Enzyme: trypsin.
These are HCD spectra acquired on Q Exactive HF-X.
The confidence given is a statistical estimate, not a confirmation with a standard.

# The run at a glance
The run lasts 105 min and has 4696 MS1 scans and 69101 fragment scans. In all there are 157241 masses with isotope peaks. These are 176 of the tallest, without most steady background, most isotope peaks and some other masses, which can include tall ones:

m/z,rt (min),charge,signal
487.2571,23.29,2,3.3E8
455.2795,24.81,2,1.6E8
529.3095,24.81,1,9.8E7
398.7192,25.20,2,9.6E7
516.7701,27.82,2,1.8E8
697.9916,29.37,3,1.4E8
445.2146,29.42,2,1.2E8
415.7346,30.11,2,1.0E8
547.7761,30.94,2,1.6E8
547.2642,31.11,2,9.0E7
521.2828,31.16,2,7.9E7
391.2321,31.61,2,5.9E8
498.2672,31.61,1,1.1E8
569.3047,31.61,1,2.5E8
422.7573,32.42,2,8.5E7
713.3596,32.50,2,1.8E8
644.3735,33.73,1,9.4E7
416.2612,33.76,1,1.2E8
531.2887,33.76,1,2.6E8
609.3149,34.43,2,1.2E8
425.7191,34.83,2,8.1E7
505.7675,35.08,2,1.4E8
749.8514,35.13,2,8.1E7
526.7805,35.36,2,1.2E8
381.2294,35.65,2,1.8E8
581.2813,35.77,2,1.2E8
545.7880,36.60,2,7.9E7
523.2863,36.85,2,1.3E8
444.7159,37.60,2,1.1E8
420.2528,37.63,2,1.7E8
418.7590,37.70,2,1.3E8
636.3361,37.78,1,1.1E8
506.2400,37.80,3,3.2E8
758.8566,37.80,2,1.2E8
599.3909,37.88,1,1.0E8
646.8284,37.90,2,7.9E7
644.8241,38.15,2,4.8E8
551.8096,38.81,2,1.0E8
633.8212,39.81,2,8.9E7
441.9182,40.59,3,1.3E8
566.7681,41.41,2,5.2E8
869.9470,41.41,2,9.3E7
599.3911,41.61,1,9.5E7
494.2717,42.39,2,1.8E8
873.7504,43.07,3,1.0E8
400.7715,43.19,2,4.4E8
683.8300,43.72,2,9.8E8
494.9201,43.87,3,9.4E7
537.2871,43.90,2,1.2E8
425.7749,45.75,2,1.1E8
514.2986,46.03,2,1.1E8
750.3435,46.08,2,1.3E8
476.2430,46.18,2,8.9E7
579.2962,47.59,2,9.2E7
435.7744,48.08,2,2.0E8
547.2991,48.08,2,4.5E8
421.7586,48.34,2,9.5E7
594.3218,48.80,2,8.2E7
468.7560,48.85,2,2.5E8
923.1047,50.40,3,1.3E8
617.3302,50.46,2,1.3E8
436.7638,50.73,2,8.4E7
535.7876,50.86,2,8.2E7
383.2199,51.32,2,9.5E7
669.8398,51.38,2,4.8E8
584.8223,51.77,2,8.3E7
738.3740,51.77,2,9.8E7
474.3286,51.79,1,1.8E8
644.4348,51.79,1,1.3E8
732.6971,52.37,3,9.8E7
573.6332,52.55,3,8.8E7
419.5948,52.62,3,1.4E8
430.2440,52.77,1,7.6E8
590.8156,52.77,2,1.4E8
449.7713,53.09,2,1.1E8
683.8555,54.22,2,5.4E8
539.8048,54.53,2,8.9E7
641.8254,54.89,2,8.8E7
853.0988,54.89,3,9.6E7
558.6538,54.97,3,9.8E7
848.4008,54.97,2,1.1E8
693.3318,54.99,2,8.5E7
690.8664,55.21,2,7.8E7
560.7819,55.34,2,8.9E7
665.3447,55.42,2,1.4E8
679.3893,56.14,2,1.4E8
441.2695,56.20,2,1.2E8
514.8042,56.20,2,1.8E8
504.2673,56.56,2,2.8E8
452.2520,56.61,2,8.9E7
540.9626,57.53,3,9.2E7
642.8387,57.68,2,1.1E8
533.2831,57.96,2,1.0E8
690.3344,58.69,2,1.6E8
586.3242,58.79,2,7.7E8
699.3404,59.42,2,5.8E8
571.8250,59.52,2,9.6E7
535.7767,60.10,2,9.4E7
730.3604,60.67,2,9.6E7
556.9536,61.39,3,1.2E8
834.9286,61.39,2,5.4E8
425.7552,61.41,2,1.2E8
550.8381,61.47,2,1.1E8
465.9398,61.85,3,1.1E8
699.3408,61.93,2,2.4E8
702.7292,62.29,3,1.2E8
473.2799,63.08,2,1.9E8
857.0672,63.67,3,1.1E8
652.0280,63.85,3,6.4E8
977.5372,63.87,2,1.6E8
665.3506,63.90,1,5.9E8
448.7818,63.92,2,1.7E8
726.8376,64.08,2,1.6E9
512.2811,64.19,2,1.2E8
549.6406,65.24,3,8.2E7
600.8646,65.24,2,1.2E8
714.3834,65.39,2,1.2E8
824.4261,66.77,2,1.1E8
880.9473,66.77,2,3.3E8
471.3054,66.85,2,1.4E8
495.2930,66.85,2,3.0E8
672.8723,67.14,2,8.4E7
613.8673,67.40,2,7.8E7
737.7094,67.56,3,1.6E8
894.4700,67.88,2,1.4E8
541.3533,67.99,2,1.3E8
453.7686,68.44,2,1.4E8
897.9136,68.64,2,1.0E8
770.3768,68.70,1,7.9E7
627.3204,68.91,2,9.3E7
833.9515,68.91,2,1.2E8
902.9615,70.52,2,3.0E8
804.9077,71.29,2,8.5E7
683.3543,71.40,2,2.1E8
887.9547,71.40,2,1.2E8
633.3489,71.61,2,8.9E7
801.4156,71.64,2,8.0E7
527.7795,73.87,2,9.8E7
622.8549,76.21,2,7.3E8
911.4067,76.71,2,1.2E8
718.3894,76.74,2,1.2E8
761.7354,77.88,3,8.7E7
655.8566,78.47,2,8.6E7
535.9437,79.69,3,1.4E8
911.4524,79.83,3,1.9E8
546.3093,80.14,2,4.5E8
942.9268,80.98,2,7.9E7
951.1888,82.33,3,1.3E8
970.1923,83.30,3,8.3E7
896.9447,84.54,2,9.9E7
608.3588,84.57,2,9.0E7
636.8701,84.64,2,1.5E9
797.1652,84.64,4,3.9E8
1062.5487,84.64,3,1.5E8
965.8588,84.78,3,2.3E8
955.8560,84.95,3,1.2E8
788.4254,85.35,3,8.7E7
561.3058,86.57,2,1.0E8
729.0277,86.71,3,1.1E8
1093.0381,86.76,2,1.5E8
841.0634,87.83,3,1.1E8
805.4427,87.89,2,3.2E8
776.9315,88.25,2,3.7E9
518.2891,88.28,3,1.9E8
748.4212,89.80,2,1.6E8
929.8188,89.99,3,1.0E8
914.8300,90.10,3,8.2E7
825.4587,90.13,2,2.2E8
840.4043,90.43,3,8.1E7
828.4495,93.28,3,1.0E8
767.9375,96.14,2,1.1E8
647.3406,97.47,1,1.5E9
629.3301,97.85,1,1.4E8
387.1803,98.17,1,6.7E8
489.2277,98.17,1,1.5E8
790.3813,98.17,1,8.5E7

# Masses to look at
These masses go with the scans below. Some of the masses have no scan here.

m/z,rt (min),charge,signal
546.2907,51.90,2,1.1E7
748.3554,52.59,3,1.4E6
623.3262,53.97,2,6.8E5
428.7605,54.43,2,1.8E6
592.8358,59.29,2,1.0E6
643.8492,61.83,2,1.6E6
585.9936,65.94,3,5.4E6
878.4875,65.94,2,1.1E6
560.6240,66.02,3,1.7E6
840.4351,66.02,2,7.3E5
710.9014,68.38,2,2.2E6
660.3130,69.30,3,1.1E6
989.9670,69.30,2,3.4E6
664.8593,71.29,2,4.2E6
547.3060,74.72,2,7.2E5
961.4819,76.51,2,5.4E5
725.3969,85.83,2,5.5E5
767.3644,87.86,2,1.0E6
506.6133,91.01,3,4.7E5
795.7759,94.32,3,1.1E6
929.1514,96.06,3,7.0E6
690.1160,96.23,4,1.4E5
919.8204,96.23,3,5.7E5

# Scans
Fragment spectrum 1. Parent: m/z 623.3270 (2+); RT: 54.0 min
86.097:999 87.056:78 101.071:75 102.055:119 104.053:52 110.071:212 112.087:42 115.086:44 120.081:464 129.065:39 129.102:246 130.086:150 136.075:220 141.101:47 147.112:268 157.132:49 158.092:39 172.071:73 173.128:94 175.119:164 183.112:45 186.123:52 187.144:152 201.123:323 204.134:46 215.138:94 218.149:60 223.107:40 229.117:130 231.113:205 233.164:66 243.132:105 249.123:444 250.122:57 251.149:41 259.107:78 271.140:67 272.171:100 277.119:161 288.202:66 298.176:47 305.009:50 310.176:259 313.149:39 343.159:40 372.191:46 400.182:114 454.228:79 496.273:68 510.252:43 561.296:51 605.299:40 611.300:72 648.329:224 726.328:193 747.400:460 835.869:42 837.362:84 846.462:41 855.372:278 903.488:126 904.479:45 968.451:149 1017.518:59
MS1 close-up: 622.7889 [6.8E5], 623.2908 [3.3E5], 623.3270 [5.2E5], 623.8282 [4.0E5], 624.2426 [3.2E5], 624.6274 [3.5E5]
Peaks accounted for:
175.12 → y1 +R
288.20 → y2 +L
561.30 → y5 +SGE
648.33 → y6 +S
747.40 → y7 +V
846.46 → y8 +V
903.49 → y9 +G
1017.52 → y10 +N
229.12 → b2 +DL
343.16 → b3 +N
400.18 → b4 +G
158.09 → y1-NH3
201.12 → a2
271.14 → NGV internal
86.10 → imm. L/I
87.06 → imm. N
102.06 → imm. E
112.09 → imm. R-NH3
Putative peptide: DLNGVVSSGELR (0.99)

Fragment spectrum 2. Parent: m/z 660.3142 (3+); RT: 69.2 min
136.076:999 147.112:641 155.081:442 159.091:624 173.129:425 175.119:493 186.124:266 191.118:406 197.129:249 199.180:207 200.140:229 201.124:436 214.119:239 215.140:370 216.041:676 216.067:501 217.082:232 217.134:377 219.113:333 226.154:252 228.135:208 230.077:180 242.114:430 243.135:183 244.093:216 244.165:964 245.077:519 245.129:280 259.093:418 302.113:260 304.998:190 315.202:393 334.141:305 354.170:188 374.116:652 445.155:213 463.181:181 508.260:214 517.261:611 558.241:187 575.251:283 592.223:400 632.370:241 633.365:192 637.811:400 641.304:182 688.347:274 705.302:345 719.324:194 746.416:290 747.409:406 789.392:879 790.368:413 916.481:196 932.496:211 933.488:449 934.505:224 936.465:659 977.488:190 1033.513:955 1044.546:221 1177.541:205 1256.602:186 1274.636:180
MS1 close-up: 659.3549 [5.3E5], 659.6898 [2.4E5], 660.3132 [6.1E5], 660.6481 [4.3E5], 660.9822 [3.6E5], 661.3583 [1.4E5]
Peaks accounted for:
147.11 → y1 +K
244.17 → y2 +P
315.20 → y3 +A
688.35 → y6 +C(+57.02)NV
789.39 → y7 +T
936.47 → y8 +F
1033.51 → y9 +P
517.26 → y9++
1274.64 → y12 +PGS
637.81 → y12++
219.11 → b2 +FA
334.14 → b3 +D
463.18 → b4 +E
592.22 → b5 +E
705.30 → b6 +I
226.15 → y2-H2O
508.26 → y9-H2O++
1256.60 → y12-H2O
191.12 → a2
242.11 → PGS internal
374.12 → DEE internal
445.16 → ADEE internal
Putative peptide: FADEEIPGSPFTC(+57.02)NVAPK (0.99)

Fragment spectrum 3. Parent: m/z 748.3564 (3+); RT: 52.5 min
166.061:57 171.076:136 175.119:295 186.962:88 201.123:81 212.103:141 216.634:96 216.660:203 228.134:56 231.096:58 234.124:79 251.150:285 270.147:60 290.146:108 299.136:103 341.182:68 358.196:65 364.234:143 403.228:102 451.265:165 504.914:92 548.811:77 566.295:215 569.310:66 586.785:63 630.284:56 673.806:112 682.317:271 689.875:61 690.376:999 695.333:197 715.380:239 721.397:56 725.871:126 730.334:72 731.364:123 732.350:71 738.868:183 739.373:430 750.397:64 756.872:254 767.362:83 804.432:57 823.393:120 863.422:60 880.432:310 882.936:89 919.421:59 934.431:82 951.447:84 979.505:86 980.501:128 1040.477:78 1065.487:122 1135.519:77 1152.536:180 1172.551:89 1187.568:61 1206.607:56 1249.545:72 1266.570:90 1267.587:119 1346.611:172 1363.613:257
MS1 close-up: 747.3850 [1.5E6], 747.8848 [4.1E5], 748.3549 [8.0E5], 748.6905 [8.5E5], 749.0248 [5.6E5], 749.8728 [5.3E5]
Peaks accounted for:
175.12 → y1 +R
695.33 → y5
823.39 → y6 +Q
951.45 → y7 +Q
1065.49 → y8 +N
1152.54 → y9 +S
1266.57 → y10 +N
1363.61 → y11 +P
682.32 → y11++
251.15 → b2 +LH
364.23 → b3 +I
451.27 → b4 +S
880.43 → b8
934.43 → y7-NH3
1249.55 → y10-NH3
673.81 → y11-NH3++
299.14 → PSN internal
Putative peptide: LHISPSNMPNSNQQDYLER (0.99)

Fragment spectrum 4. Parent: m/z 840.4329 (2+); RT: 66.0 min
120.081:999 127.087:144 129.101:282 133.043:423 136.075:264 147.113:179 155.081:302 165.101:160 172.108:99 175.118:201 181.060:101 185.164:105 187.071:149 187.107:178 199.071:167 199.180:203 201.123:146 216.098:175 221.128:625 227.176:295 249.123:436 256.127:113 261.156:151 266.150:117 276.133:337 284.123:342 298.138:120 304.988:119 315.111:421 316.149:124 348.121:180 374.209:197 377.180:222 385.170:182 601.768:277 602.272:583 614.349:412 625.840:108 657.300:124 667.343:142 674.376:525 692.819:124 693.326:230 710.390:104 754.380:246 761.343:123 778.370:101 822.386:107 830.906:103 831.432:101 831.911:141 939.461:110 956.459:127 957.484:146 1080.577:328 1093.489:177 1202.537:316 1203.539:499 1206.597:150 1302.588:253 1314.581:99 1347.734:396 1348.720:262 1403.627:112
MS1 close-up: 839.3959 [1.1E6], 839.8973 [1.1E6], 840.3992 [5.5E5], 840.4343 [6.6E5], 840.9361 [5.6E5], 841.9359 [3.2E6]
Peaks accounted for:
147.11 → y1 +K
261.16 → y2 +N
710.39 → y6
1080.58 → y10
625.84 → y12++ +GL
1347.73 → y13 +P
674.38 → y13++
754.38 → y14++ +C(+57.02)
657.30 → b7
129.10 → y1-H2O
155.08 → b2-H2O
315.11 → b3-H2O
831.43 → precursor-H2O++
831.91 → precursor-NH3++
133.04 → imm. C(cam)
Putative peptide: ATC(+57.02)PGLGELAHALQNK (0.99)

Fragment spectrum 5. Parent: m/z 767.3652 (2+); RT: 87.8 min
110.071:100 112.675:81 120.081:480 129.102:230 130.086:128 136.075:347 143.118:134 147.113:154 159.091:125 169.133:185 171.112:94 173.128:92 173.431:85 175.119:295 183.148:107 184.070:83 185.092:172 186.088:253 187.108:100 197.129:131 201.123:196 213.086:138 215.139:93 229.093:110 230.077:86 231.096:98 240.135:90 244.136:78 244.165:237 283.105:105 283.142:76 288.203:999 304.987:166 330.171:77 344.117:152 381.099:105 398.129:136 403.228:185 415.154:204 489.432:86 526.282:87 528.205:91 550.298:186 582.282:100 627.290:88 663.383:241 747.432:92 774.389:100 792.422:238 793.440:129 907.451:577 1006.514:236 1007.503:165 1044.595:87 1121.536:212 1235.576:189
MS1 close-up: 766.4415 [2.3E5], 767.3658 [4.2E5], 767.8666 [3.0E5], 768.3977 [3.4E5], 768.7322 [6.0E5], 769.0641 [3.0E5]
Peaks accounted for:
175.12 → y1 +R
288.20 → y2 +I
403.23 → y3 +D
550.30 → y4 +F
663.38 → y5 +L
792.42 → y6 +E
907.45 → y7 +D
1006.51 → y8 +V
1121.54 → y9 +D
1235.58 → y10 +N
185.09 → b2 +(+42.01)-AA
528.21 → b5 +NND
186.09 → AN internal
229.09 → NN internal
230.08 → ND internal
344.12 → NND internal
415.15 → ANND internal
120.08 → imm. F
Putative peptide: (+42.01)-AANNDVDELFDIR (0.99)

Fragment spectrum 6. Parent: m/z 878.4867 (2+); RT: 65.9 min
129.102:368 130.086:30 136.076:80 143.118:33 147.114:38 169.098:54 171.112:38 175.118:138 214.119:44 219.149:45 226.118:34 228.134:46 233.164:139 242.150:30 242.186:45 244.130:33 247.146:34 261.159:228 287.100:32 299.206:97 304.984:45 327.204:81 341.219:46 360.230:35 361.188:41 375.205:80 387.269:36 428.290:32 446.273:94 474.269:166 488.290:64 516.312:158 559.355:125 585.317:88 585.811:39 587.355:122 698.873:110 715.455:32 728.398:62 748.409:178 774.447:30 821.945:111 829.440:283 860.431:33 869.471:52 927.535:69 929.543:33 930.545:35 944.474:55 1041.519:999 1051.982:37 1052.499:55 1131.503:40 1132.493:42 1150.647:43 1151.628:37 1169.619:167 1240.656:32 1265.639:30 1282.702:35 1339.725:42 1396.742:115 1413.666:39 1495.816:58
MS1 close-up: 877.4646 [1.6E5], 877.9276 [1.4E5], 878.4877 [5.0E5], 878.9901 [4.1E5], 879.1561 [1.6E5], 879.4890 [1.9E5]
Peaks accounted for:
175.12 → y1 +R
387.27 → y3 +IV
516.31 → y4 +E
728.40 → y6 +PD
829.44 → y7 +T
944.47 → y8 +D
1041.52 → y9 +P
1169.62 → y10 +K
585.32 → y10++
1282.70 → y11 +L
1339.73 → y12 +G
1396.74 → y13 +G
698.87 → y13++
1495.82 → y14 +V
748.41 → y14++
821.95 → y15++ +F
261.16 → b2 +IF
360.23 → b3 +V
474.27 → b5 +GG
587.36 → b6 +L
715.46 → b7 +K
927.54 → b9 +PD
1240.66 → b12 +TPD
233.16 → a2
446.27 → a5
869.47 → precursor-H2O++
143.12 → GL-CO internal
171.11 → GL internal
214.12 → VGG internal
219.15 → FV-CO internal
228.13 → GGL internal
242.19 → LK internal
247.15 → FV internal
299.21 → GLK internal
327.20 → VGGL internal
361.19 → FVGG internal
Putative peptide: IFVGGLKPDTPDEIVR (0.99)

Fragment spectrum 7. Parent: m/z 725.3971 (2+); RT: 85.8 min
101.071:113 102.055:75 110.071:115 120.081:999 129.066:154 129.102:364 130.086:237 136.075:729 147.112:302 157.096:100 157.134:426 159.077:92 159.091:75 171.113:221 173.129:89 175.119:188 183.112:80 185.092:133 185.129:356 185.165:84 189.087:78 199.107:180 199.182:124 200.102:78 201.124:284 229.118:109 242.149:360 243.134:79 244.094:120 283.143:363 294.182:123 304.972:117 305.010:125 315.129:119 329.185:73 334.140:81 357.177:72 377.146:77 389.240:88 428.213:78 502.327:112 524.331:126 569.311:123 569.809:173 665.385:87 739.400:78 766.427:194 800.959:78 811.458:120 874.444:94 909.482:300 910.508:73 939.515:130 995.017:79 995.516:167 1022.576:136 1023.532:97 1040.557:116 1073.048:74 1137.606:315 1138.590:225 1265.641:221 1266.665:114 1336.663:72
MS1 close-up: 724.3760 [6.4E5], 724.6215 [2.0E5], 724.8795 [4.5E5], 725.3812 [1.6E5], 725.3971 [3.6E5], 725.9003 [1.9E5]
Peaks accounted for:
147.11 → y1 +K
389.24 → y3 +LE
502.33 → y4 +L
665.39 → y5 +Y
766.43 → y6 +T
909.48 → y7 +E(+14.02)
1022.58 → y8 +I
1137.61 → y9 +D
569.31 → y9++
185.13 → b2 +LA
242.15 → b3 +G
428.21 → b5 +AD
129.10 → y1-H2O
130.09 → y1-NH3
157.13 → a2
200.10 → AGA internal
244.09 → GAD internal
315.13 → AGAD internal
357.18 → GADI internal
102.06 → imm. E
136.08 → imm. Y
569.81 → y9++ isotope
Putative peptide: LAGADIE(+14.02)TYLLEK (0.90)

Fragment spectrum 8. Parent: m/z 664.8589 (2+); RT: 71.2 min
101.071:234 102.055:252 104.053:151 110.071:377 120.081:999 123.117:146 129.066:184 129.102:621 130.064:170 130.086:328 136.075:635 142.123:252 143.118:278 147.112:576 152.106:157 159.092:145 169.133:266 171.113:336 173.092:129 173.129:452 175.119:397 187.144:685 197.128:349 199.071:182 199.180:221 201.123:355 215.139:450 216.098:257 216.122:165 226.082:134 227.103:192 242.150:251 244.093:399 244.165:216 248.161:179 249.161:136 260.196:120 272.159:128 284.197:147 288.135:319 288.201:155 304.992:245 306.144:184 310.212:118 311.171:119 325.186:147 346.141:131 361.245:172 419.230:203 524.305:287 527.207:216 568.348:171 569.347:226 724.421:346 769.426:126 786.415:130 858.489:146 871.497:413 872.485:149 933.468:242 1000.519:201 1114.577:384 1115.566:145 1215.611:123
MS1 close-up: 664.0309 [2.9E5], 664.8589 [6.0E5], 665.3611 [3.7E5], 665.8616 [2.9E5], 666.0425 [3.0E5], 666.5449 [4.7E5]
Peaks accounted for:
147.11 → y1 +K
248.16 → y2 +T
361.25 → y3 +L
524.31 → y4 +Y
724.42 → y6 +SI
871.50 → y7 +F
1000.52 → y8 +E
1114.58 → y9 +N
1215.61 → y10 +T
215.14 → b2 +LT
129.10 → y1-H2O
130.09 → y1-NH3
197.13 → b2-H2O
311.17 → b3-H2O
187.14 → a2
102.06 → imm. E
120.08 → imm. F
136.08 → imm. Y
Putative peptide: LTNEFSIYLTK (0.99)

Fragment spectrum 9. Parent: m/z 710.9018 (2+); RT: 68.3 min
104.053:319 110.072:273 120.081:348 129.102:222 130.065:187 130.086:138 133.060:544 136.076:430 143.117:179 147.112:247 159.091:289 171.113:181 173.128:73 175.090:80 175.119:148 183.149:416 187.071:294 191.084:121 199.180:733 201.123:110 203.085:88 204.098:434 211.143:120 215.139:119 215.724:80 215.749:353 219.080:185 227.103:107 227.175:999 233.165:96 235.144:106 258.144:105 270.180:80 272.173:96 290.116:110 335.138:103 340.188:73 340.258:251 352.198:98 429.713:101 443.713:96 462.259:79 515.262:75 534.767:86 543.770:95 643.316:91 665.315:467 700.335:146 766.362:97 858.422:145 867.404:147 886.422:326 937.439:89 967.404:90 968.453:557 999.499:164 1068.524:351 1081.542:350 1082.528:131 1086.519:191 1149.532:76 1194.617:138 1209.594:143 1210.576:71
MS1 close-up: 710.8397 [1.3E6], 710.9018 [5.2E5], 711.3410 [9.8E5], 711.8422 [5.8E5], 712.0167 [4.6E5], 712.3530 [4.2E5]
Peaks accounted for:
147.11 → y1 +K
665.32 → y5
766.36 → y6 +T
867.40 → y7 +T
968.45 → y8 +T
1081.54 → y9 +I
1194.62 → y10 +I
227.18 → b2 +LL
340.26 → b3 +I
129.10 → y1-H2O
130.09 → y1-NH3
258.14 → y2-H2O
199.18 → a2
136.08 → imm. Y
Putative peptide: LLIITTTPYEEK (0.99)

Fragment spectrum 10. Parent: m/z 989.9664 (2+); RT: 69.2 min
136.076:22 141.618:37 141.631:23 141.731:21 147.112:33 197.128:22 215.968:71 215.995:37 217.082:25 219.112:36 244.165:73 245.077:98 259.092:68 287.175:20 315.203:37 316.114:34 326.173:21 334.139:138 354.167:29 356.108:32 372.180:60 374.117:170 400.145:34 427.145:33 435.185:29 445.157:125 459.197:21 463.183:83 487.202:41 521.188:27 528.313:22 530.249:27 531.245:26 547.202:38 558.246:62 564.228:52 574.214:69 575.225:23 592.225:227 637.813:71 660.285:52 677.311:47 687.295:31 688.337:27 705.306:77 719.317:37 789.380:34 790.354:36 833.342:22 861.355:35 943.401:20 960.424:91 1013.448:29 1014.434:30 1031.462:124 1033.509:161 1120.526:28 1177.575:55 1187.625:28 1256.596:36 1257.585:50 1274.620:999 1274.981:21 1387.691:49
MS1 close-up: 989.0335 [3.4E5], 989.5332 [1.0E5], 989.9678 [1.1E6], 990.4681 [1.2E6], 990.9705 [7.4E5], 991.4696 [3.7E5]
The same neutral mass as scan 2, in a different charge state and at about the same time. Recurring here: scan 2's y1, y2, y3, y6, y7, y9, y12 and y12++.
Peaks accounted for:
147.11 → y1 +K
244.17 → y2 +P
315.20 → y3 +A
528.31 → y5 +NV
688.34 → y6 +C(+57.02)
789.38 → y7 +T
1033.51 → y9 +PF
1177.58 → y11 +GS
1274.62 → y12 +P
637.81 → y12++
1387.69 → y13 +I
219.11 → b2 +FA
334.14 → b3 +D
463.18 → b4 +E
592.23 → b5 +E
705.31 → b6 +I
1256.60 → y12-H2O
1257.59 → y12-NH3
574.21 → b5-H2O
687.30 → b6-H2O
435.19 → a4
564.23 → a5
677.31 → a6
217.08 → DE-CO internal
245.08 → DE internal
259.09 → EE internal
316.11 → ADE internal
356.11 → DEE-H2O internal
374.12 → DEE internal
445.16 → ADEE internal
487.20 → DEEI internal
719.32 → PFTC(+57.02)NV internal
Putative peptide: FADEEIPGSPFTC(+57.02)NVAPK (0.99)

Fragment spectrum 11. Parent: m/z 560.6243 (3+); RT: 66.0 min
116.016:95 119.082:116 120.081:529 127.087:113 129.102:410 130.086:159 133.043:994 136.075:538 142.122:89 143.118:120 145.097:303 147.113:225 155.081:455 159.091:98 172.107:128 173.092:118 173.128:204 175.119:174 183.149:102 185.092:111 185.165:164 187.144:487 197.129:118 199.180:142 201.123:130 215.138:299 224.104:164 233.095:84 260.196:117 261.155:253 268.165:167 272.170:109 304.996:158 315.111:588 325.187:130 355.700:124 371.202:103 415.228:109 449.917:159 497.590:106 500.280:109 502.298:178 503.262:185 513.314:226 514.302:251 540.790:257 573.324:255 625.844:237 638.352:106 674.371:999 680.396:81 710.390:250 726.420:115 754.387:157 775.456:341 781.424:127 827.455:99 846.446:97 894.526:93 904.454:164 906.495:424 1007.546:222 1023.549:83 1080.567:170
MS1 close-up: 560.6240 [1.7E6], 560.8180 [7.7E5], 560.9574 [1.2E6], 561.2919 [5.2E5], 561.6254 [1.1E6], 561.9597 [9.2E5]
The same neutral mass as scan 4, at another charge and at about the same time. The peaks in common include scan 4's y1, y2, y6, y10, y12++, y13++ and y14++.
Peaks accounted for:
147.11 → y1 +K
261.16 → y2 +N
502.30 → y4 +LQ
710.39 → y6 +HA
355.70 → y6++
781.42 → y7 +A
894.53 → y8 +L
1023.55 → y9 +E
1080.57 → y10 +G
540.79 → y10++
625.84 → y12++ +GL
674.37 → y13++ +P
449.92 → y13+++
754.39 → y14++ +C(+57.02)
503.26 → y14+++
173.09 → b2 +AT
129.10 → y1-H2O
130.09 → y1-NH3
371.20 → y3-H2O
155.08 → b2-H2O
315.11 → b3-H2O
145.10 → a2
268.17 → PGL internal
325.19 → PGLG internal
133.04 → imm. C(cam)
Putative peptide: ATC(+57.02)PGLGELAHALQNK (0.99)

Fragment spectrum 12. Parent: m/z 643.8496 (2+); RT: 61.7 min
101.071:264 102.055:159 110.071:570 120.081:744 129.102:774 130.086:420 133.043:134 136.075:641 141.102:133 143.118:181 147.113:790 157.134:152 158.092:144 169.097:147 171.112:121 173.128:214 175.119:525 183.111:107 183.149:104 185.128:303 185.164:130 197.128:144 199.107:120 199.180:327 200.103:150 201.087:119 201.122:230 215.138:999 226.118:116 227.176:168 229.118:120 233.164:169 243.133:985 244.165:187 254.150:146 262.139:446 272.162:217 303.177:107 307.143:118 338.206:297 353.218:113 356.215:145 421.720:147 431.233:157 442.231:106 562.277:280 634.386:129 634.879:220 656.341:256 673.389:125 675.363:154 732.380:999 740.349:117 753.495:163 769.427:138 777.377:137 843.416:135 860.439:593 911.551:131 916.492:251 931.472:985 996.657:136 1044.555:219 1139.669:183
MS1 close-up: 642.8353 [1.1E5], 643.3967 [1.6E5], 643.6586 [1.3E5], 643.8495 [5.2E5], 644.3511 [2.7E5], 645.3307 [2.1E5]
Peaks accounted for:
175.12 → y1 +R
303.18 → y2 +Q
431.23 → y3 +Q
562.28 → y4 +M
675.36 → y5 +L
732.38 → y6 +G
860.44 → y7 +Q
931.47 → y8 +A
1044.56 → y9 +L
243.13 → b2 +EL
356.22 → b3 +L
158.09 → y1-NH3
843.42 → y7-NH3
338.21 → b3-H2O
102.06 → a1
215.14 → a2
101.07 → imm. Q
Putative peptide: ELLAQGLMQQR (0.99)

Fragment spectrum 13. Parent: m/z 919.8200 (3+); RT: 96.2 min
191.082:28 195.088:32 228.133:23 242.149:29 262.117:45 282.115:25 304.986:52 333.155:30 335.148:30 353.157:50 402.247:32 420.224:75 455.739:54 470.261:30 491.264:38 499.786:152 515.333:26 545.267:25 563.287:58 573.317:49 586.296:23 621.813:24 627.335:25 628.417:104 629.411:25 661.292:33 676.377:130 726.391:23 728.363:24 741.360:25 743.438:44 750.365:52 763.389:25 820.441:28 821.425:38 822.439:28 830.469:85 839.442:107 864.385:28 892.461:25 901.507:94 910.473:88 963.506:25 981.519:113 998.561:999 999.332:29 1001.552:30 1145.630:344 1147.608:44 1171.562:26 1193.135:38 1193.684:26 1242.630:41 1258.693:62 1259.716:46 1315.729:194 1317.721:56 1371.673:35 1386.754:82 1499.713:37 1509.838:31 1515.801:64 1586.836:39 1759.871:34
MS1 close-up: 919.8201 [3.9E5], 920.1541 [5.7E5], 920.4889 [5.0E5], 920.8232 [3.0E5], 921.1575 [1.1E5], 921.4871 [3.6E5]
Peaks accounted for:
402.25 → y3 +NLR
515.33 → y4 +L
628.42 → y5 +L
743.44 → y6 +D
830.47 → y7 +S
901.51 → y8 +A
998.56 → y9 +P
499.79 → y9++
1145.63 → y10 +F
573.32 → y10++
1258.69 → y11 +L
1315.73 → y12 +G
1386.75 → y13 +A
1515.80 → y14 +E
1586.84 → y15 +A
195.09 → b2 +GH
282.12 → b3 +S
353.16 → b4 +A
563.29 → b6 +PI
676.38 → b7 +L
839.44 → b8 +Y
420.22 → b8++
910.47 → b9 +A
455.74 → b9++
981.52 → b10 +A
491.26 → b10++
586.30 → b11++ +W(+3.99)
1242.63 → b12 +A
621.81 → b12++
1371.67 → b13 +E
1499.71 → b15 +AG
750.37 → b15++
1759.87 → b17 +LF
335.15 → b4-H2O
821.43 → b8-H2O
892.46 → b9-H2O
963.51 → b10-H2O
741.36 → b15-H2O++
228.13 → LN internal
242.15 → AGL internal
262.12 → AW(+3.99) internal
333.16 → AAW(+3.99) internal
Putative peptide: GHSAPILYAAW(+3.99)AEAGLFPASDLLNLR (0.90)

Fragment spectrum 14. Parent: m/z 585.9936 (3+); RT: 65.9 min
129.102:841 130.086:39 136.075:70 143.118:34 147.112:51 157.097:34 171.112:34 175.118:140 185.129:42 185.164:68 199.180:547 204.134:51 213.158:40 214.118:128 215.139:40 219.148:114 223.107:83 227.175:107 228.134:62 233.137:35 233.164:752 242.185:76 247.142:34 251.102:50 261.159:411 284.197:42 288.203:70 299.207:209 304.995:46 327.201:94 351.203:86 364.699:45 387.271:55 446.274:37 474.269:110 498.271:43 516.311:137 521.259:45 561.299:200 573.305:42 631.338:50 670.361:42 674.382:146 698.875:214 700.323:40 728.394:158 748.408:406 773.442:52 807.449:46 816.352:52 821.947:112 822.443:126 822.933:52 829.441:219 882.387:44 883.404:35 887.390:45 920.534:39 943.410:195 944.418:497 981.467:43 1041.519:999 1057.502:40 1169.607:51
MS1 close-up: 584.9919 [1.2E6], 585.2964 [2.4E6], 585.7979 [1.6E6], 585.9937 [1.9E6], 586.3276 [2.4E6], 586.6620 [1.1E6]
Same neutral mass as scan 6, at another charge and at about the same time. Shared peaks include scan 6's y4, y6, y7, y9, y10, y13++, y14++ and y15++.
Peaks accounted for:
175.12 → y1 +R
387.27 → y3 +IV
516.31 → y4 +E
631.34 → y5 +D
728.39 → y6 +P
364.70 → y6++
829.44 → y7 +T
1041.52 → y9 +PD
521.26 → y9++
1169.61 → y10 +K
670.36 → y12++ +GL
698.88 → y13++ +G
748.41 → y14++ +V
821.95 → y15++ +F
261.16 → b2 +IF
474.27 → b5 +VGG
233.16 → a2
446.27 → a5
129.10 → VG-CO internal
143.12 → GL-CO internal
157.10 → VG internal
171.11 → GL internal
185.16 → IV-CO internal
213.16 → IV internal
214.12 → VGG internal
219.15 → FV-CO internal
228.13 → GGL internal
242.19 → LK internal
247.14 → FV internal
299.21 → GLK internal
327.20 → VGGL internal
822.44 → y15++ isotope
Putative peptide: IFVGGLKPDTPDEIVR (0.99)

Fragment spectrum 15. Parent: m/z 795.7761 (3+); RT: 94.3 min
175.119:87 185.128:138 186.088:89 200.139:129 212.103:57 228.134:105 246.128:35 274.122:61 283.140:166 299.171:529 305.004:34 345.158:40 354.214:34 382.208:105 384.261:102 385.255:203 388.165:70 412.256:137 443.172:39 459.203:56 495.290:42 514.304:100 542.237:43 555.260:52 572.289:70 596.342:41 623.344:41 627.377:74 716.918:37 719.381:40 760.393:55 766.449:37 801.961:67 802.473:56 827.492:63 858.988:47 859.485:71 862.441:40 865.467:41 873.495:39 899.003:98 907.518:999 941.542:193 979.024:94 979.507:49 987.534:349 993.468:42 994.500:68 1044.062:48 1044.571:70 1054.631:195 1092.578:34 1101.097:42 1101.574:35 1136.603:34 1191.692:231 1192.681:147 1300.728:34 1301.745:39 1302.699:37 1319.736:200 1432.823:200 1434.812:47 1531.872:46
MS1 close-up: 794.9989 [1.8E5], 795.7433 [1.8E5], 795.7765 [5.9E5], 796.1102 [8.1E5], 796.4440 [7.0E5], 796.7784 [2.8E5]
Peaks accounted for:
175.12 → y1 +R
385.26 → y3 +PL
514.30 → y4 +E
627.38 → y5 +I
827.49 → y7 +SL
941.54 → y8 +N
1054.63 → y9 +L
1191.69 → y10 +H
596.34 → y10++
1319.74 → y11 +Q
1432.82 → y12 +L
716.92 → y12++
1531.87 → y13 +V
766.45 → y13++
801.96 → y14++ +A
858.99 → y15++ +N
907.52 → y16++ +P
987.53 → y17++ +C(+57.02)
1044.06 → y18++ +L
1101.10 → y19++ +N
1136.60 → y20++ +A
185.13 → b2 +LA
299.17 → b3 +N
412.26 → b4 +L
572.29 → b5 +C(+57.02)
1301.75 → y11-H2O
1302.70 → y11-NH3
899.00 → y16-NH3++
979.02 → y17-NH3++
1092.58 → y19-NH3++
555.26 → b5-NH3
384.26 → a4
186.09 → AN internal
200.14 → NL-CO internal
212.10 → PN internal
228.13 → NL internal
246.13 → LC(+57.02)-CO internal
274.12 → LC(+57.02) internal
283.14 → PNA internal
382.21 → PNAV internal
388.17 → NLC(+57.02) internal
443.17 → C(+57.02)PNA internal
459.20 → ANLC(+57.02) internal
495.29 → PNAVL internal
859.49 → y15++ isotope
1044.57 → y18++ isotope
Putative peptide: LANLC(+57.02)PNAVLQHLNSLIEPLR (0.99)

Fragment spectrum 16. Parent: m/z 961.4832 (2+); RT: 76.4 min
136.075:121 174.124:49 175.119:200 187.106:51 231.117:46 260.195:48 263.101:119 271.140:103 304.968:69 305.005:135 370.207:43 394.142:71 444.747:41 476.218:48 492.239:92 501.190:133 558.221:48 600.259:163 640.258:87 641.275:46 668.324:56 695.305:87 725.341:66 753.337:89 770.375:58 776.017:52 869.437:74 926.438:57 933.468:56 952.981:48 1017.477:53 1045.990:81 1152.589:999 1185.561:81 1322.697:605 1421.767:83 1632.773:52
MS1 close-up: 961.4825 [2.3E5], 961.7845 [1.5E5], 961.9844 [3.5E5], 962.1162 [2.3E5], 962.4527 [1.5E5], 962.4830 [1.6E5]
Peaks accounted for: no assignments
Putative peptide: no confident match

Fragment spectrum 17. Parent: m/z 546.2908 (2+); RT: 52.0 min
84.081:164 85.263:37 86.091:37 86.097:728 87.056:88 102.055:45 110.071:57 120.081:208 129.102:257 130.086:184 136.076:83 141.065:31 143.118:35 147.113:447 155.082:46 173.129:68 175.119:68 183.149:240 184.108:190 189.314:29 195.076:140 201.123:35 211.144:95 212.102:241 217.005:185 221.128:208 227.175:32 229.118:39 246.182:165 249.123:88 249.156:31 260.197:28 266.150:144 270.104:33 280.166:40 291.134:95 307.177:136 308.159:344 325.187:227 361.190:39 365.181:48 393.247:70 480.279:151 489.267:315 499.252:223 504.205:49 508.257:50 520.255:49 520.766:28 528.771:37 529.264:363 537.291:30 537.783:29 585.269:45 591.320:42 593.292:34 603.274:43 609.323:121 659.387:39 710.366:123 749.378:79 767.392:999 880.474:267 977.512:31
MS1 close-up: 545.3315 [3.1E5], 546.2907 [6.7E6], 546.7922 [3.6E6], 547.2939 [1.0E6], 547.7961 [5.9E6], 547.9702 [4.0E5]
Peaks accounted for: no assignments
Putative peptide: unidentified

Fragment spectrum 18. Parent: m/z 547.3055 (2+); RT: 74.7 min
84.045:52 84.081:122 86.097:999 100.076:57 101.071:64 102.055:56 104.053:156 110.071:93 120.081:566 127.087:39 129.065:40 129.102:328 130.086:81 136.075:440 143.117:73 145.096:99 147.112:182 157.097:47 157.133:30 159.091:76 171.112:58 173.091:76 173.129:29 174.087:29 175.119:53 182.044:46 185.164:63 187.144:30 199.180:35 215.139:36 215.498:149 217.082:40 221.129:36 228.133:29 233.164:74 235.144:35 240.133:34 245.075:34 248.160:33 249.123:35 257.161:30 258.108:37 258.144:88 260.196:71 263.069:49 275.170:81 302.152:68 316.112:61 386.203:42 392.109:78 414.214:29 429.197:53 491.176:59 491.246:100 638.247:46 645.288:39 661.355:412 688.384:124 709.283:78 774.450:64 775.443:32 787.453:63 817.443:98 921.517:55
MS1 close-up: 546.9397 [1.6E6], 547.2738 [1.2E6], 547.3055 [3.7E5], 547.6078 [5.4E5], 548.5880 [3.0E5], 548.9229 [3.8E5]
Peaks accounted for:
147.11 → y1 +K
248.16 → y2 +T
774.45 → y6
921.52 → y7 +F
173.09 → b2 +AT
129.10 → y1-H2O
130.09 → y1-NH3
302.15 → b3-H2O
145.10 → a2
187.14 → IT-CO internal
215.14 → IT internal
221.13 → TF-CO internal
228.13 → NI internal
249.12 → TF internal
414.21 → LWN internal
84.08 → imm. K-NH3
86.10 → imm. L/I
120.08 → imm. F
159.09 → imm. W
Putative peptide: ATFLWNITK (0.80); alternatively none of these (0.20)

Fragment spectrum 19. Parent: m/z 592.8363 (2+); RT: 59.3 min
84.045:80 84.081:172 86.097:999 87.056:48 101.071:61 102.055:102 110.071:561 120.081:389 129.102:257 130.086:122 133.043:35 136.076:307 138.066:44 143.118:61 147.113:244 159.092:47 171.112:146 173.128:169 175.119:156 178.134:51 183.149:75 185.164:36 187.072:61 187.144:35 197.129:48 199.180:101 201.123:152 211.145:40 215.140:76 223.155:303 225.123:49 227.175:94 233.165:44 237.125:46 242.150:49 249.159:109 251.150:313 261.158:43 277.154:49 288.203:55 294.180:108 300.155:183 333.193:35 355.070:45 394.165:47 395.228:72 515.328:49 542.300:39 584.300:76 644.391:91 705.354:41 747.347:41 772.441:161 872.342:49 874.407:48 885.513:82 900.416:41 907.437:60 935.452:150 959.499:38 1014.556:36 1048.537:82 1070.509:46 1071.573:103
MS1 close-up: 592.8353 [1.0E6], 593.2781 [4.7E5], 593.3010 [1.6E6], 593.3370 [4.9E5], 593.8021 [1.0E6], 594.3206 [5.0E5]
Peaks accounted for:
175.12 → y1 +R
288.20 → y2 +I
515.33 → y4 +NL
885.51 → y7 +LQE
1014.56 → y8 +E
1071.57 → y9 +G
171.11 → b2 +LG
300.16 → b3 +E
395.23 → b4-H2O
143.12 → a2
84.05 → imm. E-H2O
86.10 → imm. L/I
87.06 → imm. N
101.07 → imm. Q
102.06 → imm. E
Putative peptide: LGELQENLIR (0.99)
Likely also present: HLTEYFTFK/2 at m/z 593.30, with y1 147.11, b2 251.15, y2 294.18, y4 542.30, y5 705.35, y7 935.45, y8 1048.54

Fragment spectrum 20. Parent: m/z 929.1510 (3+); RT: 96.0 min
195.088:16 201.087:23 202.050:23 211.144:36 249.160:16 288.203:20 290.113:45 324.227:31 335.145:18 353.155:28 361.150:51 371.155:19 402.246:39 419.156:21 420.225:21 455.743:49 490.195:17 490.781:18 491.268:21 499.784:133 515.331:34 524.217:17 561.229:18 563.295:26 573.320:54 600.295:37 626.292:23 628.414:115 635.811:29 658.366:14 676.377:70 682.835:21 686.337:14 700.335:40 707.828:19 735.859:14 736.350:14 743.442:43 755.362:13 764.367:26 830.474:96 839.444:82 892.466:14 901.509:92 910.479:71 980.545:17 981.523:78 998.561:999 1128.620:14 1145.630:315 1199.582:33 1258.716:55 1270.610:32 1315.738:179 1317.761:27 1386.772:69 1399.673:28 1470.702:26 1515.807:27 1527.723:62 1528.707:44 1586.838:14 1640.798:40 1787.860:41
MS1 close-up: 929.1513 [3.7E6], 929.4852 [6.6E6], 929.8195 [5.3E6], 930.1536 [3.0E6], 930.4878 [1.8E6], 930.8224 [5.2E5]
Compared with scan 13, this peptide measures about 27.99 Da heavier. Shared peaks include scan 13's y9++, y10, y10++, y11, y12, y13, y14 and y15. Shifted by that mass, divided by the ion's charge: that scan's b11++ to 600.30, b12 to 1270.61, b12++ to 635.81, b13 to 1399.67, b15 to 1527.72.
Peaks accounted for:
288.20 → y2 +LR
402.25 → y3 +N
515.33 → y4 +L
628.41 → y5 +L
743.44 → y6 +D
830.47 → y7 +S
901.51 → y8 +A
998.56 → y9 +P
499.78 → y9++
1145.63 → y10 +F
573.32 → y10++
1258.72 → y11 +L
1315.74 → y12 +G
658.37 → y12++
1386.77 → y13 +A
1515.81 → y14 +E
1586.84 → y15 +A
195.09 → b2 +GH
353.16 → b4 +SA
563.30 → b6 +PI
676.38 → b7 +L
839.44 → b8 +Y
420.23 → b8++
910.48 → b9 +A
455.74 → b9++
981.52 → b10 +A
1199.58 → b11 +W(+31.99)
600.30 → b11++
1270.61 → b12 +A
635.81 → b12++
1399.67 → b13 +E
700.34 → b13++
1470.70 → b14 +A
735.86 → b14++
1527.72 → b15 +G
764.37 → b15++
1640.80 → b16 +L
1787.86 → b17 +F
980.55 → y9-H2O
490.78 → y9-H2O++
335.15 → b4-H2O
892.47 → b9-H2O
755.36 → b15-H2O++
201.09 → AE internal
211.14 → PI internal
290.11 → AW(+31.99) internal
324.23 → PIL internal
361.15 → AAW(+31.99) internal
371.16 → PASD internal
419.16 → W(+31.99)AE internal
490.20 → AW(+31.99)AE internal
524.22 → YAAW(+31.99) internal
Putative peptide: GHSAPILYAAW(+31.99)AEAGLFPASDLLNLR (0.90)

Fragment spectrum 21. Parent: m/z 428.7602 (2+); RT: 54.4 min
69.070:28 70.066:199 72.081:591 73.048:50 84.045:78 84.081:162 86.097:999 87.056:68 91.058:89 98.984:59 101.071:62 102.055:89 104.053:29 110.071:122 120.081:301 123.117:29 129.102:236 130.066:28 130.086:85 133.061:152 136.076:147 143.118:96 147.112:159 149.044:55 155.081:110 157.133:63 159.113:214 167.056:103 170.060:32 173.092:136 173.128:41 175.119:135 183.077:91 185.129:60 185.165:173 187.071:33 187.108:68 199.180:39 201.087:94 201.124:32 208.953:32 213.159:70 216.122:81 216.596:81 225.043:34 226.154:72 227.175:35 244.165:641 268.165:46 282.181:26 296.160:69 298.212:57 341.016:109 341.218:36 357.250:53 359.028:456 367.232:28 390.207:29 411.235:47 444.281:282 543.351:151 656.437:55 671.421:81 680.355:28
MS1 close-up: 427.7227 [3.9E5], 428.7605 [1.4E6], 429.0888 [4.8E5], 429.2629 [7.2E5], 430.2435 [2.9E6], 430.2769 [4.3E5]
Peaks accounted for:
147.11 → y1 +K
244.17 → y2 +P
357.25 → y3 +L
444.28 → y4 +S
543.35 → y5 +V
656.44 → y6 +L
201.09 → b2 +EA
129.10 → y1-H2O
130.09 → y1-NH3
226.15 → y2-H2O
183.08 → b2-H2O
296.16 → b3-H2O
102.06 → a1
173.09 → a2
157.13 → AL-CO internal
159.11 → VS-CO internal
173.13 → SL-CO internal
185.13 → AL internal
185.17 → LV-CO internal
187.11 → VS internal
201.12 → SL internal
213.16 → LV internal
70.07 → imm. P
72.08 → imm. V
84.05 → imm. E-H2O
84.08 → imm. K-NH3
86.10 → imm. L/I
Putative peptide: EALVSLPK (0.95)

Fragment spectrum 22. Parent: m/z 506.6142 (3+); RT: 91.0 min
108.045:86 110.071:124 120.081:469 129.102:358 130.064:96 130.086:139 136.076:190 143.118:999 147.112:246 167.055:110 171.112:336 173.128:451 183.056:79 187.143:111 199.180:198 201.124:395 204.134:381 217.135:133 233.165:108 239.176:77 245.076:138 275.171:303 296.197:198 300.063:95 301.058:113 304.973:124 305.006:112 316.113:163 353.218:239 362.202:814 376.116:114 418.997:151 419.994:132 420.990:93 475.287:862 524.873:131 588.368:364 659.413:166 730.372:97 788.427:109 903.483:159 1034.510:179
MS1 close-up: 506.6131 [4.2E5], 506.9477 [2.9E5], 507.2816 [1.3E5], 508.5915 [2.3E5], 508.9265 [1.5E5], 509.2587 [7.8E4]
Peaks accounted for:
147.11 → y1 +K
204.13 → y2 +G
275.17 → y3 +A
362.20 → y4 +S
475.29 → y5 +I
588.37 → y6 +I
659.41 → y7 +A
903.48 → y9 +DE
1034.51 → y10 +M
171.11 → b2 +GI
730.37 → b7
129.10 → y1-H2O
130.09 → y1-NH3
353.22 → b4-H2O
143.12 → a2
173.13 → IS-CO internal
201.12 → IS internal
245.08 → DE internal
316.11 → DEA internal
376.12 → MDE internal
Putative peptide: GIISIMDEAIISAGK (0.99)

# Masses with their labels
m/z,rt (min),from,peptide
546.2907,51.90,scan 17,unassigned
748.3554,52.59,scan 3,LHISPSNMPNSNQQDYLER
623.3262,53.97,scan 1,DLNGVVSSGELR
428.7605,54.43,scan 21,EALVSLPK
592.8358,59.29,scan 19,LGELQENLIR
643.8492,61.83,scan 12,ELLAQGLMQQR
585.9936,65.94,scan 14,IFVGGLKPDTPDEIVR
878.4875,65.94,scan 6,IFVGGLKPDTPDEIVR
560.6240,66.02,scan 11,ATC(+57.02)PGLGELAHALQNK
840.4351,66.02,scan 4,ATC(+57.02)PGLGELAHALQNK
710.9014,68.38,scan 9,LLIITTTPYEEK
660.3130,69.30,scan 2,FADEEIPGSPFTC(+57.02)NVAPK
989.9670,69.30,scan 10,FADEEIPGSPFTC(+57.02)NVAPK
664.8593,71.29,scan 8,LTNEFSIYLTK
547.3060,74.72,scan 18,ATFLWNITK (uncertain)
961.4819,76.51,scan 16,unassigned
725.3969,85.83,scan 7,LAGADIE(+14.02)TYLLEK
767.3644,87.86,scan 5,(+42.01)-AANNDVDELFDIR
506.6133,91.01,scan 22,GIISIMDEAIISAGK
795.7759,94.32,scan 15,LANLC(+57.02)PNAVLQHLNSLIEPLR
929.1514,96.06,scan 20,GHSAPILYAAW(+31.99)AEAGLFPASDLLNLR
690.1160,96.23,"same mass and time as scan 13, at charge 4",GHSAPILYAAW(+3.99)AEAGLFPASDLLNLR
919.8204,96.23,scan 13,GHSAPILYAAW(+3.99)AEAGLFPASDLLNLR